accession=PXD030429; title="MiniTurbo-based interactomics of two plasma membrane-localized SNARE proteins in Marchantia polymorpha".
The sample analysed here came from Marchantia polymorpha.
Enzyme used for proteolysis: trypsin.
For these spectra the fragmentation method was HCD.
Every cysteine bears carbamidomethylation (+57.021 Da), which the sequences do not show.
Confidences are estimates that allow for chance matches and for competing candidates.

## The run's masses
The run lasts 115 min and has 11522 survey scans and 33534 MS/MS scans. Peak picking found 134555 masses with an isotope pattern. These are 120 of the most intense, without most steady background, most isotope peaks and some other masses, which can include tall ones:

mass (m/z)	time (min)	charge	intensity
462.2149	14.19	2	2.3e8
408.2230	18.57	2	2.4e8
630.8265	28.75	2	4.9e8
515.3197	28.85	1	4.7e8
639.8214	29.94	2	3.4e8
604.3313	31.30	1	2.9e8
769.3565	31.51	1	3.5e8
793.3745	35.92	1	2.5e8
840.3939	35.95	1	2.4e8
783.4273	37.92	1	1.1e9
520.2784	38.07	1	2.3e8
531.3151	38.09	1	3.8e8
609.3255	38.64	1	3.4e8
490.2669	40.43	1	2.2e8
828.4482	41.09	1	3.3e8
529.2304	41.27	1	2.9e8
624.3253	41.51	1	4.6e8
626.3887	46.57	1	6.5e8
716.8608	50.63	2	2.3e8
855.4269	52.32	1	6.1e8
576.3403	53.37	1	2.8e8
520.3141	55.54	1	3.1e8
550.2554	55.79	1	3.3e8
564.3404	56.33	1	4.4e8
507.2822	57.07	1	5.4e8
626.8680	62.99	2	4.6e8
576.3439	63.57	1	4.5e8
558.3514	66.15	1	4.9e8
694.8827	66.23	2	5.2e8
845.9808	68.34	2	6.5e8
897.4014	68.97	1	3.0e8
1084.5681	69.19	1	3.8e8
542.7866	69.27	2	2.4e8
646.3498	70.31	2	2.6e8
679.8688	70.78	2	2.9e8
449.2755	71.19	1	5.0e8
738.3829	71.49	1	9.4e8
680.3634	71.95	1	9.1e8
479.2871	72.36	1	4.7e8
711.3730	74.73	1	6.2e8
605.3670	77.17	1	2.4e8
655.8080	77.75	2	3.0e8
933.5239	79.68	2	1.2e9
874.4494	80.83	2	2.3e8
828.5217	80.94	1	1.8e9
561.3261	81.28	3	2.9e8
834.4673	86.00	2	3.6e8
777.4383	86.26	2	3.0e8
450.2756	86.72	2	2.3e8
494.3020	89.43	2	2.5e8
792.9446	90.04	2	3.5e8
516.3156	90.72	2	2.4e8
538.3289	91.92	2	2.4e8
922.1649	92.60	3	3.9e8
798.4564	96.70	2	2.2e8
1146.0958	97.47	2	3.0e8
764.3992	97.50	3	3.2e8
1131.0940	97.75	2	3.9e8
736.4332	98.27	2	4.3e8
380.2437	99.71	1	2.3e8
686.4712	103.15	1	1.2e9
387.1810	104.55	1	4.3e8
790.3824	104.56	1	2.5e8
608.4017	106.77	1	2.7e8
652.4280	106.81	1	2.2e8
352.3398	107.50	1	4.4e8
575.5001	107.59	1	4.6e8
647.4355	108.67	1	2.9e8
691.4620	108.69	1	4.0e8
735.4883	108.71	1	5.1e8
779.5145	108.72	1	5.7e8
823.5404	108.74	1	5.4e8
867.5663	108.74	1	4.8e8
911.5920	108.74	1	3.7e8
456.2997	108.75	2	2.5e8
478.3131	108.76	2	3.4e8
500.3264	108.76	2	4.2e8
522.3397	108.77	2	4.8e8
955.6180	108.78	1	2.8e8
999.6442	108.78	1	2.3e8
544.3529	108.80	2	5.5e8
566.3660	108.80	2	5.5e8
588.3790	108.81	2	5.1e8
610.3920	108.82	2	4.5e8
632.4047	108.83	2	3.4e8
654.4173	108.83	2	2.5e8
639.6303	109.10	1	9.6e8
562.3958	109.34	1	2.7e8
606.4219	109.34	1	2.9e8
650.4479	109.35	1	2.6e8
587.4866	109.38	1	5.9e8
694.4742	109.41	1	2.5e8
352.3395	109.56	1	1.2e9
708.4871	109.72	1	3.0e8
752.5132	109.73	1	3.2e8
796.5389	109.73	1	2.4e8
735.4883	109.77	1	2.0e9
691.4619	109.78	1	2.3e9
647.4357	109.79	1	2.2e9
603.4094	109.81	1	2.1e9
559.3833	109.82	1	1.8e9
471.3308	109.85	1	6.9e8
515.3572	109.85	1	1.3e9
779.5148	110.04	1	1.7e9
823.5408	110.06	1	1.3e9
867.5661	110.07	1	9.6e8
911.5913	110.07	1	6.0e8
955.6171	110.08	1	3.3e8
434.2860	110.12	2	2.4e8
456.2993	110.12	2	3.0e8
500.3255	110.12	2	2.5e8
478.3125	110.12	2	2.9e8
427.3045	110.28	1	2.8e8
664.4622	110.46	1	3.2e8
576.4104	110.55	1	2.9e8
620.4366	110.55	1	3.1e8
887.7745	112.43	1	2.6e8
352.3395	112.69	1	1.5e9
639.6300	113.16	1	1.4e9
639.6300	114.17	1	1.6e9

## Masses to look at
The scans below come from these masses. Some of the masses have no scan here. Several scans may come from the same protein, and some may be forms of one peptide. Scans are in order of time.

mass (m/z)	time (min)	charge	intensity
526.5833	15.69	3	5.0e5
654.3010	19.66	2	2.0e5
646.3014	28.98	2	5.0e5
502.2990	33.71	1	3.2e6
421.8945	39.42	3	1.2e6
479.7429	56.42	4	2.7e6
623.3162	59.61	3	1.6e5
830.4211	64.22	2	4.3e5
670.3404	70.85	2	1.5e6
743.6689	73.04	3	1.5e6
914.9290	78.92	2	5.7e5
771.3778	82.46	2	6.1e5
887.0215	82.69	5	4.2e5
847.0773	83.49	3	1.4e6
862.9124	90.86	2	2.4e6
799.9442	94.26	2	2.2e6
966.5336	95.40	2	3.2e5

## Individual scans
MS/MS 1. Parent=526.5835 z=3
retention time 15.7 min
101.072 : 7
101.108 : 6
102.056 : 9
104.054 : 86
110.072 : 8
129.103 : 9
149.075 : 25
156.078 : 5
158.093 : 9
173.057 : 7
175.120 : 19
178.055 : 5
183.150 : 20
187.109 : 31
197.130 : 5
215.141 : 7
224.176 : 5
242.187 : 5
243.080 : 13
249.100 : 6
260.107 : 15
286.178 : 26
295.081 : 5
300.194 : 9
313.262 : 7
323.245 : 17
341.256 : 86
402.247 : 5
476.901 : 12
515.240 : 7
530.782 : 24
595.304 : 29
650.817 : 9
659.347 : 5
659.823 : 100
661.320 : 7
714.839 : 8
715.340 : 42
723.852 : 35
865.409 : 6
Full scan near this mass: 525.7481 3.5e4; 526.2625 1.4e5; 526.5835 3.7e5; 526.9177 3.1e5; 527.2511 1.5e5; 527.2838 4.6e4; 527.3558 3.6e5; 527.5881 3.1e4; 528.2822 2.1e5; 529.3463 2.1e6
ID: MQEESSARQEQVR - 99%
Source protein: AAA+ ATPase domain-containing protein (AXG93_1154s1590, A0A176WS87)
Ion assignments: 175.120 y1 | 402.247 y3 | 659.347 y5 | 530.782 y9^2 | 595.304 y10^2 | 659.823 y11^2 | 723.852 y12^2 | 260.107 b2 | 158.093 y1-NH3 | 650.817 y11-H2O^2 | 714.839 y12-H2O^2 | 715.340 y12-NH3^2 | 243.080 b2-NH3 | 101.072 immonium Q | 102.056 immonium E | 104.054 immonium M

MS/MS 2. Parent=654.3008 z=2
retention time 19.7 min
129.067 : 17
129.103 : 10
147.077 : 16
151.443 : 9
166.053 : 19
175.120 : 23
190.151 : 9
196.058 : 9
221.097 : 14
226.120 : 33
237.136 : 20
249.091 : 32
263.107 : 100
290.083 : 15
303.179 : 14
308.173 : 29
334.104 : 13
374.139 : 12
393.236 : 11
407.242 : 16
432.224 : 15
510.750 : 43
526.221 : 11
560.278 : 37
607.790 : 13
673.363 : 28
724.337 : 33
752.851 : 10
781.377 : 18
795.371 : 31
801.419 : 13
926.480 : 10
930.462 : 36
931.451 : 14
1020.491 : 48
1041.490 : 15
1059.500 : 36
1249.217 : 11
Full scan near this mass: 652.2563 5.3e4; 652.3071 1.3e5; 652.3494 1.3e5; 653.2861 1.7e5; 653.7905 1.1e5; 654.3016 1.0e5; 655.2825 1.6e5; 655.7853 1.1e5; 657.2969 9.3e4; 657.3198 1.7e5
ID: M[Oxidation]TEEQIQEQR - 99%
Source protein: AAA+ ATPase domain-containing protein (AXG93_1154s1590, A0A176WS87)
Ion assignments: 175.120 y1 | 303.179 y2 | 432.224 y3 | 560.278 y4 | 673.363 y5 | 801.419 y6 | 930.462 y7 | 1059.500 y8 | 249.091 b2 | 1041.490 y8-H2O | 221.097 a2

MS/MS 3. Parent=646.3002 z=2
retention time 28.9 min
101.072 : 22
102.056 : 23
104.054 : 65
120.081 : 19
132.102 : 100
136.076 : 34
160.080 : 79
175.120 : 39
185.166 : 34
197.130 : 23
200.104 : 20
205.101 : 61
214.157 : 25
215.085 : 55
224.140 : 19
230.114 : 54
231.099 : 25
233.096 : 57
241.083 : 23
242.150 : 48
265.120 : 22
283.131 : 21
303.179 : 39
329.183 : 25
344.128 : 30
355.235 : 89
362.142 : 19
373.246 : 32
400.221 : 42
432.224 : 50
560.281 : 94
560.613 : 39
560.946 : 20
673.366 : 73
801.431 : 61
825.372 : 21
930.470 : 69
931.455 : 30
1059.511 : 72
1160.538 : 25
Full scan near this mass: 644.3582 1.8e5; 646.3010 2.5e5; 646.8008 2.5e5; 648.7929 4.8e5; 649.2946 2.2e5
Compared with scan 2, the neutral mass is about 16.00 Da lighter. The peaks in common include scan 2's y1, y2, y3, y4, y5, y6, y7 and y8. Shifted by that mass: that scan's b2 to 233.096.
ID: MTEEQIQEQR - 99%
Source protein: AAA+ ATPase domain-containing protein (AXG93_1154s1590, A0A176WS87)
Ion assignments: 175.120 y1 | 303.179 y2 | 432.224 y3 | 560.281 y4 | 673.366 y5 | 801.431 y6 | 930.470 y7 | 1059.511 y8 | 233.096 b2 | 362.142 b3 | 215.085 b2-H2O | 344.128 b3-H2O | 205.101 a2 | 214.157 int QI-CO | 231.099 int TE | 242.150 int QI | 101.072 immonium Q | 102.056 immonium E | 104.054 immonium M

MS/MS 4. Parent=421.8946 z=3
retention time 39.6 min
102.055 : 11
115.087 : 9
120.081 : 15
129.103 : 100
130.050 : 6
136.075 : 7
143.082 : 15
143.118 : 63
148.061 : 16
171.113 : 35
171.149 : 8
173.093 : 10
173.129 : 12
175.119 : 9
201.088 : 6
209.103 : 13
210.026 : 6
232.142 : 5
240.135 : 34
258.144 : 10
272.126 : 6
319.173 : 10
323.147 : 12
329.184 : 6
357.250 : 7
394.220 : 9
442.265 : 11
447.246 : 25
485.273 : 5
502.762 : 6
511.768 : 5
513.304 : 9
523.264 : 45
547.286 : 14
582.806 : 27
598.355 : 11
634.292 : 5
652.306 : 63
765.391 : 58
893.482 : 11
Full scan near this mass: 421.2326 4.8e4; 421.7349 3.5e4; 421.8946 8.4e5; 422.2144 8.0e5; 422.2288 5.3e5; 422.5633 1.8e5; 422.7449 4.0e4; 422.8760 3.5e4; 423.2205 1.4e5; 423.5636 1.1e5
ID: VAAEKIEGFSGR - 99%
Source protein: AAA+ ATPase domain-containing protein (AXG93_1154s1590, A0A176WS87)
Ion assignments: 175.119 y1 | 232.142 y2 | 319.173 y3 | 523.264 y5 | 652.306 y6 | 765.391 y7 | 893.482 y8 | 447.246 y8^2 | 511.768 y9^2 | 547.286 y10^2 | 582.806 y11^2 | 171.113 b2 | 634.292 y6-H2O | 502.762 y9-H2O^2 | 143.118 a2 | 115.087 int AA-CO | 143.082 int AA | 173.093 int AE-CO | 201.088 int AE | 240.135 int EK-H2O | 258.144 int EK | 272.126 int AAE | 329.184 int AEK | 442.265 int AEKI | 102.055 immonium E | 120.081 immonium F

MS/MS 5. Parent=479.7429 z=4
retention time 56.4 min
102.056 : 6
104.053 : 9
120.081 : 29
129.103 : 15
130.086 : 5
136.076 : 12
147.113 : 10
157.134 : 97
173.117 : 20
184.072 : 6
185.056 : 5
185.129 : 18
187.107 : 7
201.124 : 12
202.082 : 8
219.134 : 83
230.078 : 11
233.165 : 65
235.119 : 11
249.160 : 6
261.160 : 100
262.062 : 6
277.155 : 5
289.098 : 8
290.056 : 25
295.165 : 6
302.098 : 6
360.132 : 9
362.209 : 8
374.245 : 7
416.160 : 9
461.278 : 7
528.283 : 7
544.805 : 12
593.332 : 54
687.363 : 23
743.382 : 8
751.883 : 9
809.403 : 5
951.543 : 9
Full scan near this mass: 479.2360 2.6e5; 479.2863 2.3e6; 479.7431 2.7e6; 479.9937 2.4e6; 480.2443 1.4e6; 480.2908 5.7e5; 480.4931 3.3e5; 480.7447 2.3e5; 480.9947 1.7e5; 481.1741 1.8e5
ID: AINDEGMPHYQRPFIK - 99%
Source protein: Uncharacterized protein (Mp_5g00390, A0AAF6BDF6)
Ion assignments: 147.113 y1 | 951.543 y7 | 544.805 y8^2 | 593.332 y9^2 | 687.363 y11^2 | 751.883 y12^2 | 809.403 y13^2 | 185.129 b2 | 129.103 y1-H2O | 130.086 y1-NH3 | 157.134 a2 | 302.098 int DEG | 102.056 immonium E | 104.053 immonium M | 120.081 immonium F | 136.076 immonium Y

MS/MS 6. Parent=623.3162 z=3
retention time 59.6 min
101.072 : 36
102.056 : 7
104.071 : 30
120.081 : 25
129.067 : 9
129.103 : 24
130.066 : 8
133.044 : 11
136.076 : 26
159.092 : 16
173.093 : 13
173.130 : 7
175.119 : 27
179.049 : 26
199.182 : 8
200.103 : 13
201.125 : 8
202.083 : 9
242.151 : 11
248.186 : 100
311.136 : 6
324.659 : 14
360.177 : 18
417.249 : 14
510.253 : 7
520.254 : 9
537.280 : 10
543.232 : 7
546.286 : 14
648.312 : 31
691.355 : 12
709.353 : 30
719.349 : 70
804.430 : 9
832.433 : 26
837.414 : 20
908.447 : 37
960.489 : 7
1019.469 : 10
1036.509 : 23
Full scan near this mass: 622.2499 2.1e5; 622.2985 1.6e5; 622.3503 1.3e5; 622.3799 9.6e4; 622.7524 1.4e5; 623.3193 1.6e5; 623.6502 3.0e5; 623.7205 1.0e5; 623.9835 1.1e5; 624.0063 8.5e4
ID: RAEYQALQAQYEIER - 99%
Source protein: AAA+ ATPase domain-containing protein (AXG93_1154s1590, A0A176WS87)
Ion assignments: 175.119 y1 | 417.249 y3 | 546.286 y4 | 709.353 y5 | 837.414 y6 | 908.447 y7 | 1036.509 y8 | 520.254 b4 | 648.312 b5 | 324.659 b5^2 | 719.349 b6 | 360.177 b6^2 | 832.433 b7 | 960.489 b8 | 691.355 a6 | 200.103 int QA | 242.151 int LQ | 101.072 immonium Q | 102.056 immonium E | 136.076 immonium Y

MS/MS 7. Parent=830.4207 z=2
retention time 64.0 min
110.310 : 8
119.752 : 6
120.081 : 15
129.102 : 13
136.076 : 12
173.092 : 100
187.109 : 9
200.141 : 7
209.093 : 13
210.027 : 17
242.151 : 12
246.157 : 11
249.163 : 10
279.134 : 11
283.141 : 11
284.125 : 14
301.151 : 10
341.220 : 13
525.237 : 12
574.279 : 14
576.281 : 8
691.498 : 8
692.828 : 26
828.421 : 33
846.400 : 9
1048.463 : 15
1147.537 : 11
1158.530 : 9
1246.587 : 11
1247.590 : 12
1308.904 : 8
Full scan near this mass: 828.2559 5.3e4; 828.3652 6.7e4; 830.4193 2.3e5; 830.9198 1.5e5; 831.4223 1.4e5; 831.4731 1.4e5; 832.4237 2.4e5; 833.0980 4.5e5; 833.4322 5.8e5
ID: GAAGEQKGFSDVVLQPG - 90%
Source protein: AAA+ ATPase domain-containing protein (AXG93_1154s1590, A0A176WS87)
Ion assignments: 173.092 y2 | 301.151 y3 | 846.400 b9 | 1048.463 b11 | 1147.537 b12 | 574.279 b12^2 | 1246.587 b13 | 283.141 y3-H2O | 284.125 y3-NH3 | 242.151 int LQ | 341.220 int VLQ | 120.081 immonium F | 1247.590 b13+i

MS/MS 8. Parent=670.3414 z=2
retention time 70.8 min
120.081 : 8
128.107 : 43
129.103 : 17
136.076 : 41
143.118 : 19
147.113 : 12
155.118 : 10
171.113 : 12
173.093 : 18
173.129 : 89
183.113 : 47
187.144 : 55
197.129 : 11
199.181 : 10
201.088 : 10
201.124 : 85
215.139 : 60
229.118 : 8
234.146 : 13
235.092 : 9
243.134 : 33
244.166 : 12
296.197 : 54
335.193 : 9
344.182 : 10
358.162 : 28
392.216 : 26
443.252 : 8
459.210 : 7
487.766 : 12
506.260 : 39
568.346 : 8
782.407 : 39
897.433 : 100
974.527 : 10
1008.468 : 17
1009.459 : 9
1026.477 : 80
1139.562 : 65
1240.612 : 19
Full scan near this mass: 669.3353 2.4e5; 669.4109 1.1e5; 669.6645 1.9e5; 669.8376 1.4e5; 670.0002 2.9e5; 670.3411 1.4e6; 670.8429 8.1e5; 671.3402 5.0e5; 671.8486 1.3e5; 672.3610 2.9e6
ID: VTLEDLYNGTSK - 99%
Source protein: Uncharacterized protein (Mp_5g00390, A0AAF6BDF6)
Ion assignments: 147.113 y1 | 234.146 y2 | 335.193 y3 | 392.216 y4 | 506.260 y5 | 782.407 y7 | 897.433 y8 | 1026.477 y9 | 1139.562 y10 | 1240.612 y11 | 201.124 b2 | 443.252 b4 | 129.103 y1-H2O | 1008.468 y9-H2O | 1009.459 y9-NH3 | 183.113 b2-H2O | 296.197 b3-H2O | 173.129 a2 | 187.144 int TL-CO | 197.129 int TL-H2O | 215.139 int TL | 229.118 int DL | 243.134 int LE | 344.182 int TLE | 358.162 int LED | 459.210 int TLED | 136.076 immonium Y

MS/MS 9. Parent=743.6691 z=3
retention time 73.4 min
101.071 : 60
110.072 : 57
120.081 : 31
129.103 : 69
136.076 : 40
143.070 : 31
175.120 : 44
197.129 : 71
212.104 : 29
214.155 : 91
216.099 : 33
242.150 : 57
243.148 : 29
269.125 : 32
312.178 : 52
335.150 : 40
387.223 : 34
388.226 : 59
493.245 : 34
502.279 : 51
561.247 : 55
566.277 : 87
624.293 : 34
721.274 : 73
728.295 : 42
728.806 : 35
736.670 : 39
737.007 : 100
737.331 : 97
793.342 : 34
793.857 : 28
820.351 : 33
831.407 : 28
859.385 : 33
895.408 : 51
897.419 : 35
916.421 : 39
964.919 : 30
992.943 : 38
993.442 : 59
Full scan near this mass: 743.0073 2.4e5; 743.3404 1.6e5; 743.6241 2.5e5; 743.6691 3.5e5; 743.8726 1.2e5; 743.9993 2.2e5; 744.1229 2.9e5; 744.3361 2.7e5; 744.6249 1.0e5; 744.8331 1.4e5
ID: QLGPN[Deamidated]MIQQMQHVCPECR at M+2 - 30% / QLGPNMIQ[Deamidated]QMQHVCPECR at M+2 - 20% / QLGPNMIQQ[Deamidated]MQHVCPECR at M+2 - 15% / QLGPNMIQQMQ[Deamidated]HVCPECR at M+2 - 10%
Source protein: Uncharacterized protein (Mp_5g00390, A0AAF6BDF6), if the peptide is right
Ion assignments for the leading candidate: 175.120 y1 | 335.150 y2 | 561.247 y4 | 721.274 y5 | 820.351 y6 | 793.342 y12^2 | 964.919 y15^2 | 993.442 y16^2 | 242.150 b2 | 728.295 y11-NH3^2 | 493.245 b5-H2O | 624.293 b6-H2O | 101.071 a1 | 214.155 a2 | 737.007 parent-H2O^3 | 737.331 parent-NH3^3 | 110.072 immonium H

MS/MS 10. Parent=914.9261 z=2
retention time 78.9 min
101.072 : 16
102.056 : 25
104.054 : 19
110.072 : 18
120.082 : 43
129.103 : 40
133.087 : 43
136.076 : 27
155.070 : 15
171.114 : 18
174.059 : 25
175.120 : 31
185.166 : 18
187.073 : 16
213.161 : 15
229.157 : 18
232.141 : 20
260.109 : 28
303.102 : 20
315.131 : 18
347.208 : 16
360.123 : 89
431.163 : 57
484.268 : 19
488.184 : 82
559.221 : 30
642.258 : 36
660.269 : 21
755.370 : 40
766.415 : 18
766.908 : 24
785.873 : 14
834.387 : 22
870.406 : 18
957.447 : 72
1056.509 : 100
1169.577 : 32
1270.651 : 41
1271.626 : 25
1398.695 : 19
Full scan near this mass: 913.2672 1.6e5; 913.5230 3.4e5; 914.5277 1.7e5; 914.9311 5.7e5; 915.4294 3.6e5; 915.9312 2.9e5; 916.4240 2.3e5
ID: [Acetyl]-MEGAGATIVSDAAEHATR - 99%
Source protein: C-terminal of Roc (COR) domain-containing protein (Mp_7g10710, A0AAF6BY67)
Ion assignments: 175.120 y1 | 347.208 y3 | 484.268 y4 | 755.370 y7 | 870.406 y8 | 957.447 y9 | 1056.509 y10 | 1169.577 y11 | 1270.651 y12 | 1398.695 y14 | 174.059 b1 | 303.102 b2 | 360.123 b3 | 431.163 b4 | 488.184 b5 | 559.221 b6 | 660.269 b7 | 642.258 b7-H2O | 185.166 int IV-CO | 187.073 int EG | 213.161 int IV | 315.131 int EGAG | 102.056 immonium E | 104.054 immonium M | 110.072 immonium H

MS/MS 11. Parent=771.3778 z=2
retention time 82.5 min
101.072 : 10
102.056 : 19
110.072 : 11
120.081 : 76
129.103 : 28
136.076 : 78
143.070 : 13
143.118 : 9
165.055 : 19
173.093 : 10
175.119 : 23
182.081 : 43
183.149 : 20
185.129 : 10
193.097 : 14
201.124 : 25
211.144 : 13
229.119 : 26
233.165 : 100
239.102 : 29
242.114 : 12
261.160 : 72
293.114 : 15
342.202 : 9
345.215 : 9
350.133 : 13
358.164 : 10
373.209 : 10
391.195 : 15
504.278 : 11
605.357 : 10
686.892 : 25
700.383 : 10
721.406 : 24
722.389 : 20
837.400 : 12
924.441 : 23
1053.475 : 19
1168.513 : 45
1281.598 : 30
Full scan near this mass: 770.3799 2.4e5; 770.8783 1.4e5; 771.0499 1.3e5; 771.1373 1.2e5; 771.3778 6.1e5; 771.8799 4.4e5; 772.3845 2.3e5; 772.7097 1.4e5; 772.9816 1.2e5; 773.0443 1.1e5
ID: LFIDESDAFLSER - 99%
Source protein: AAA+ ATPase domain-containing protein (AXG93_1154s1590, A0A176WS87)
Ion assignments: 175.119 y1 | 391.195 y3 | 504.278 y4 | 722.389 y6 | 924.441 y8 | 1053.475 y9 | 1168.513 y10 | 1281.598 y11 | 261.160 b2 | 233.165 a2 | 201.124 int LS | 229.119 int ID | 358.164 int IDE | 102.056 immonium E | 120.081 immonium F

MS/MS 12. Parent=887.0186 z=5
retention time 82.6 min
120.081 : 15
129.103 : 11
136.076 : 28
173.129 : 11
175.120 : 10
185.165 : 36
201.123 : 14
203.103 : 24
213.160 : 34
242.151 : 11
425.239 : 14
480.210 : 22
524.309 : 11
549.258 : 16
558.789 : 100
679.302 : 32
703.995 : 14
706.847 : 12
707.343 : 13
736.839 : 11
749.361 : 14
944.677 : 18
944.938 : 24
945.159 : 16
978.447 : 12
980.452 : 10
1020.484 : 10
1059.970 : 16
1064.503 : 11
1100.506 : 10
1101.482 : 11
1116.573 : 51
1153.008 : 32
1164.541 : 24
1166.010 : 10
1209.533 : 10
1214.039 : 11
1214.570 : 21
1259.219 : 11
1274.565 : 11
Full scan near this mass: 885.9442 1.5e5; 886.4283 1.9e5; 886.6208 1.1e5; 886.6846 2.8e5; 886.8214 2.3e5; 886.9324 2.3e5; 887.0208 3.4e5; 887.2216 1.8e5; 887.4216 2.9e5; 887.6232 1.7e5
ID: VLETVLPPRPSSQMTDMELGECEETTLHDVNIEDEMKR at M+2 - 35% / VLETVLPPRPSSQMTDMELGECEETTLHDVN[Deamidated]IEDEMKR at M+1 - 10% / VLETVLPPRPSSQ[Deamidated]MTDMELGECEETTLHDVNIEDEMKR at M+1 - 10%
Source protein: Uncharacterized protein (Mp_5g00390, A0AAF6BDF6), if the peptide is right
Ion assignments for the leading candidate: 175.120 y1 | 1059.970 y17^2 | 1153.008 y19^2 | 1209.533 y20^2 | 213.160 b2 | 425.239 b4-H2O | 524.309 b5-H2O | 185.165 a2

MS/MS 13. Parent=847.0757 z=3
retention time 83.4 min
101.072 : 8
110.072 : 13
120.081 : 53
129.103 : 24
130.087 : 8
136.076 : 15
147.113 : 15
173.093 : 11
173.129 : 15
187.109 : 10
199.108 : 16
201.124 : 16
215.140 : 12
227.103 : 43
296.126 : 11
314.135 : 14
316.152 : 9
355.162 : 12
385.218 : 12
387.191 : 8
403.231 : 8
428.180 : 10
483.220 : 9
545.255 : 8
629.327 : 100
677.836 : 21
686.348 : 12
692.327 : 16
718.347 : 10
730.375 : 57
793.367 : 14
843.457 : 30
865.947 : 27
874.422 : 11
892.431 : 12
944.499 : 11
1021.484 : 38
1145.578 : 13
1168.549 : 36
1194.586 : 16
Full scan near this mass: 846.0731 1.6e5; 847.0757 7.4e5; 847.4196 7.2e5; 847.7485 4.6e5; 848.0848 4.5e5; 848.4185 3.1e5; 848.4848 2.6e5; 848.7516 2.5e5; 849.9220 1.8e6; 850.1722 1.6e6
ID: LYMHFTVEFPESNTLTPEQQK - 99%
Source protein: Uncharacterized protein (Mp_5g00390, A0AAF6BDF6)
Ion assignments: 147.113 y1 | 403.231 y3 | 629.327 y5 | 730.375 y6 | 843.457 y7 | 944.499 y8 | 1145.578 y10 | 686.348 y12^2 | 545.255 b4 | 692.327 b5 | 793.367 b6 | 892.431 b7 | 1021.484 b8 | 1168.549 b9 | 129.103 y1-H2O | 130.087 y1-NH3 | 385.218 y3-H2O | 677.836 y12-NH3^2 | 874.422 b7-H2O | 173.129 int TV-CO | 199.108 int TP | 201.124 int TV | 215.140 int TL | 227.103 int PE | 296.126 int PES-H2O | 314.135 int PES | 355.162 int PEQ | 428.180 int PESN | 483.220 int PEQQ | 101.072 immonium Q | 110.072 immonium H | 120.081 immonium F | 136.076 immonium Y

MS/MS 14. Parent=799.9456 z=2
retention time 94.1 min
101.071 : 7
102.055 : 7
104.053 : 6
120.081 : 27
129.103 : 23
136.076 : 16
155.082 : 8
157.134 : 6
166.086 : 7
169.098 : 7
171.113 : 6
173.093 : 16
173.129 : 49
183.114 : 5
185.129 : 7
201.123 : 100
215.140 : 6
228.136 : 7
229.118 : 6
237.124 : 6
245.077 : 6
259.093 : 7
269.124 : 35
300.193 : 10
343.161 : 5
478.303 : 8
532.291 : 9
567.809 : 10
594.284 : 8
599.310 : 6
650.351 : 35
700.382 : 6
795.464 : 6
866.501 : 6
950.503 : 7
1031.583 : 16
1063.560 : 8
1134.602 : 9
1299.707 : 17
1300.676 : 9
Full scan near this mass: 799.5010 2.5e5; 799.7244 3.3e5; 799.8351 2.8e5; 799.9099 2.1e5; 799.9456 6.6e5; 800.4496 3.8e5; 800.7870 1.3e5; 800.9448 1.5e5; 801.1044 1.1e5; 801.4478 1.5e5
ID: TVVPGNPLDDIKLAF - 85%
Source protein: Geranylgeranyl diphosphate reductase, chloroplastic (Mp_4g20130, A0AAF6BBV5)
Ion assignments: 166.086 y1 | 237.124 y2 | 478.303 y4 | 1031.583 y9 | 1299.707 y12 | 650.351 y12^2 | 201.123 b2 | 300.193 b3 | 183.114 b2-H2O | 173.129 a2 | 155.082 int PG | 157.134 int LA-CO | 185.129 int LA | 229.118 int LD | 269.124 int PGN | 594.284 int PGNPLD | 120.081 immonium F

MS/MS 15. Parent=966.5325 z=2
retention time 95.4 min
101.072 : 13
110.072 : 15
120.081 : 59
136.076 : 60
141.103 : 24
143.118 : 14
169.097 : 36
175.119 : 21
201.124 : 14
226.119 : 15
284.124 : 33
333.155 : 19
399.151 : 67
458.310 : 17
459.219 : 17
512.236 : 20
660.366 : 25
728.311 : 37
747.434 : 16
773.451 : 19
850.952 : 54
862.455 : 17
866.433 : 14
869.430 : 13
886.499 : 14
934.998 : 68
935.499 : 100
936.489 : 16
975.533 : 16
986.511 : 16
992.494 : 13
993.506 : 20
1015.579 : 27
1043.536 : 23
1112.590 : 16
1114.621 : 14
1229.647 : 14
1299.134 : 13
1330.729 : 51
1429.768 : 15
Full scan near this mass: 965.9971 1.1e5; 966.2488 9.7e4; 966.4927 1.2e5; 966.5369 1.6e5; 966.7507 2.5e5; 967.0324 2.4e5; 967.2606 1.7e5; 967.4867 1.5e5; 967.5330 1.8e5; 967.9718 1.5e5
ID: GLFGQVTDVEILSDGIIR - 90%
Source protein: Uncharacterized protein (AXG93_3546s1020, A0A176WR86)
Ion assignments: 175.119 y1 | 458.310 y4 | 660.366 y6 | 773.451 y7 | 1015.579 y9 | 1330.729 y12 | 143.118 a2 | 333.155 int FGQ | 101.072 immonium Q | 120.081 immonium F

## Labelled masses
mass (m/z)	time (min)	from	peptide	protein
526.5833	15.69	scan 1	MQEESSARQEQVR	AAA+ ATPase domain-containing protein (A0A176WS87)
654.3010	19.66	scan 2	M[Oxidation]TEEQIQEQR	AAA+ ATPase domain-containing protein (A0A176WS87)
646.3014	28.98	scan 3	MTEEQIQEQR	AAA+ ATPase domain-containing protein (A0A176WS87)
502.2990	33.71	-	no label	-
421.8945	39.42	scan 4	VAAEKIEGFSGR	AAA+ ATPase domain-containing protein (A0A176WS87)
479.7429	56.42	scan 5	AINDEGMPHYQRPFIK	Uncharacterized protein (A0AAF6BDF6)
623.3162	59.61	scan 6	RAEYQALQAQYEIER	AAA+ ATPase domain-containing protein (A0A176WS87)
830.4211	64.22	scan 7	GAAGEQKGFSDVVLQPG	AAA+ ATPase domain-containing protein (A0A176WS87)
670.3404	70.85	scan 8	VTLEDLYNGTSK	Uncharacterized protein (A0AAF6BDF6)
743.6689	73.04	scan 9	QLGPN[Deamidated]MIQQMQHVCPECR at M+2 (only a guess)	Uncharacterized protein (A0AAF6BDF6), if the peptide is right
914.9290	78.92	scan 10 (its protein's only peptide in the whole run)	[Acetyl]-MEGAGATIVSDAAEHATR	C-terminal of Roc (COR) domain-containing protein (A0AAF6BY67) (rests on one peptide)
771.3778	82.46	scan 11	LFIDESDAFLSER	AAA+ ATPase domain-containing protein (A0A176WS87)
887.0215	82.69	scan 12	VLETVLPPRPSSQMTDMELGECEETTLHDVNIEDEMKR at M+2 (only a guess)	Uncharacterized protein (A0AAF6BDF6), if the peptide is right
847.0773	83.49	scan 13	LYMHFTVEFPESNTLTPEQQK	Uncharacterized protein (A0AAF6BDF6)
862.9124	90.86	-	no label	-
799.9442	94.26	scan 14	TVVPGNPLDDIKLAF	Geranylgeranyl diphosphate reductase, chloroplastic (A0AAF6BBV5)
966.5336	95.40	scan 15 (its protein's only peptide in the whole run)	GLFGQVTDVEILSDGIIR	Uncharacterized protein (A0A176WR86) (rests on one peptide)

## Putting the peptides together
- Scans 1, 2, 3, 4, 6, 7 and 11: 6 peptides of AAA+ ATPase domain-containing protein (AXG93_1154s1590, A0A176WS87). These scans cover residues 116-130, 181-193, 195-204, 347-363, 448-460 and 566-577 of its 649 residues.
- Scans 5, 8 and 13: 3 peptides of Uncharacterized protein (Mp_5g00390, A0AAF6BDF6). These scans cover residues 129-140, 318-333 and 336-356 of its 421 residues. Scans 9 and 12 may belong here too.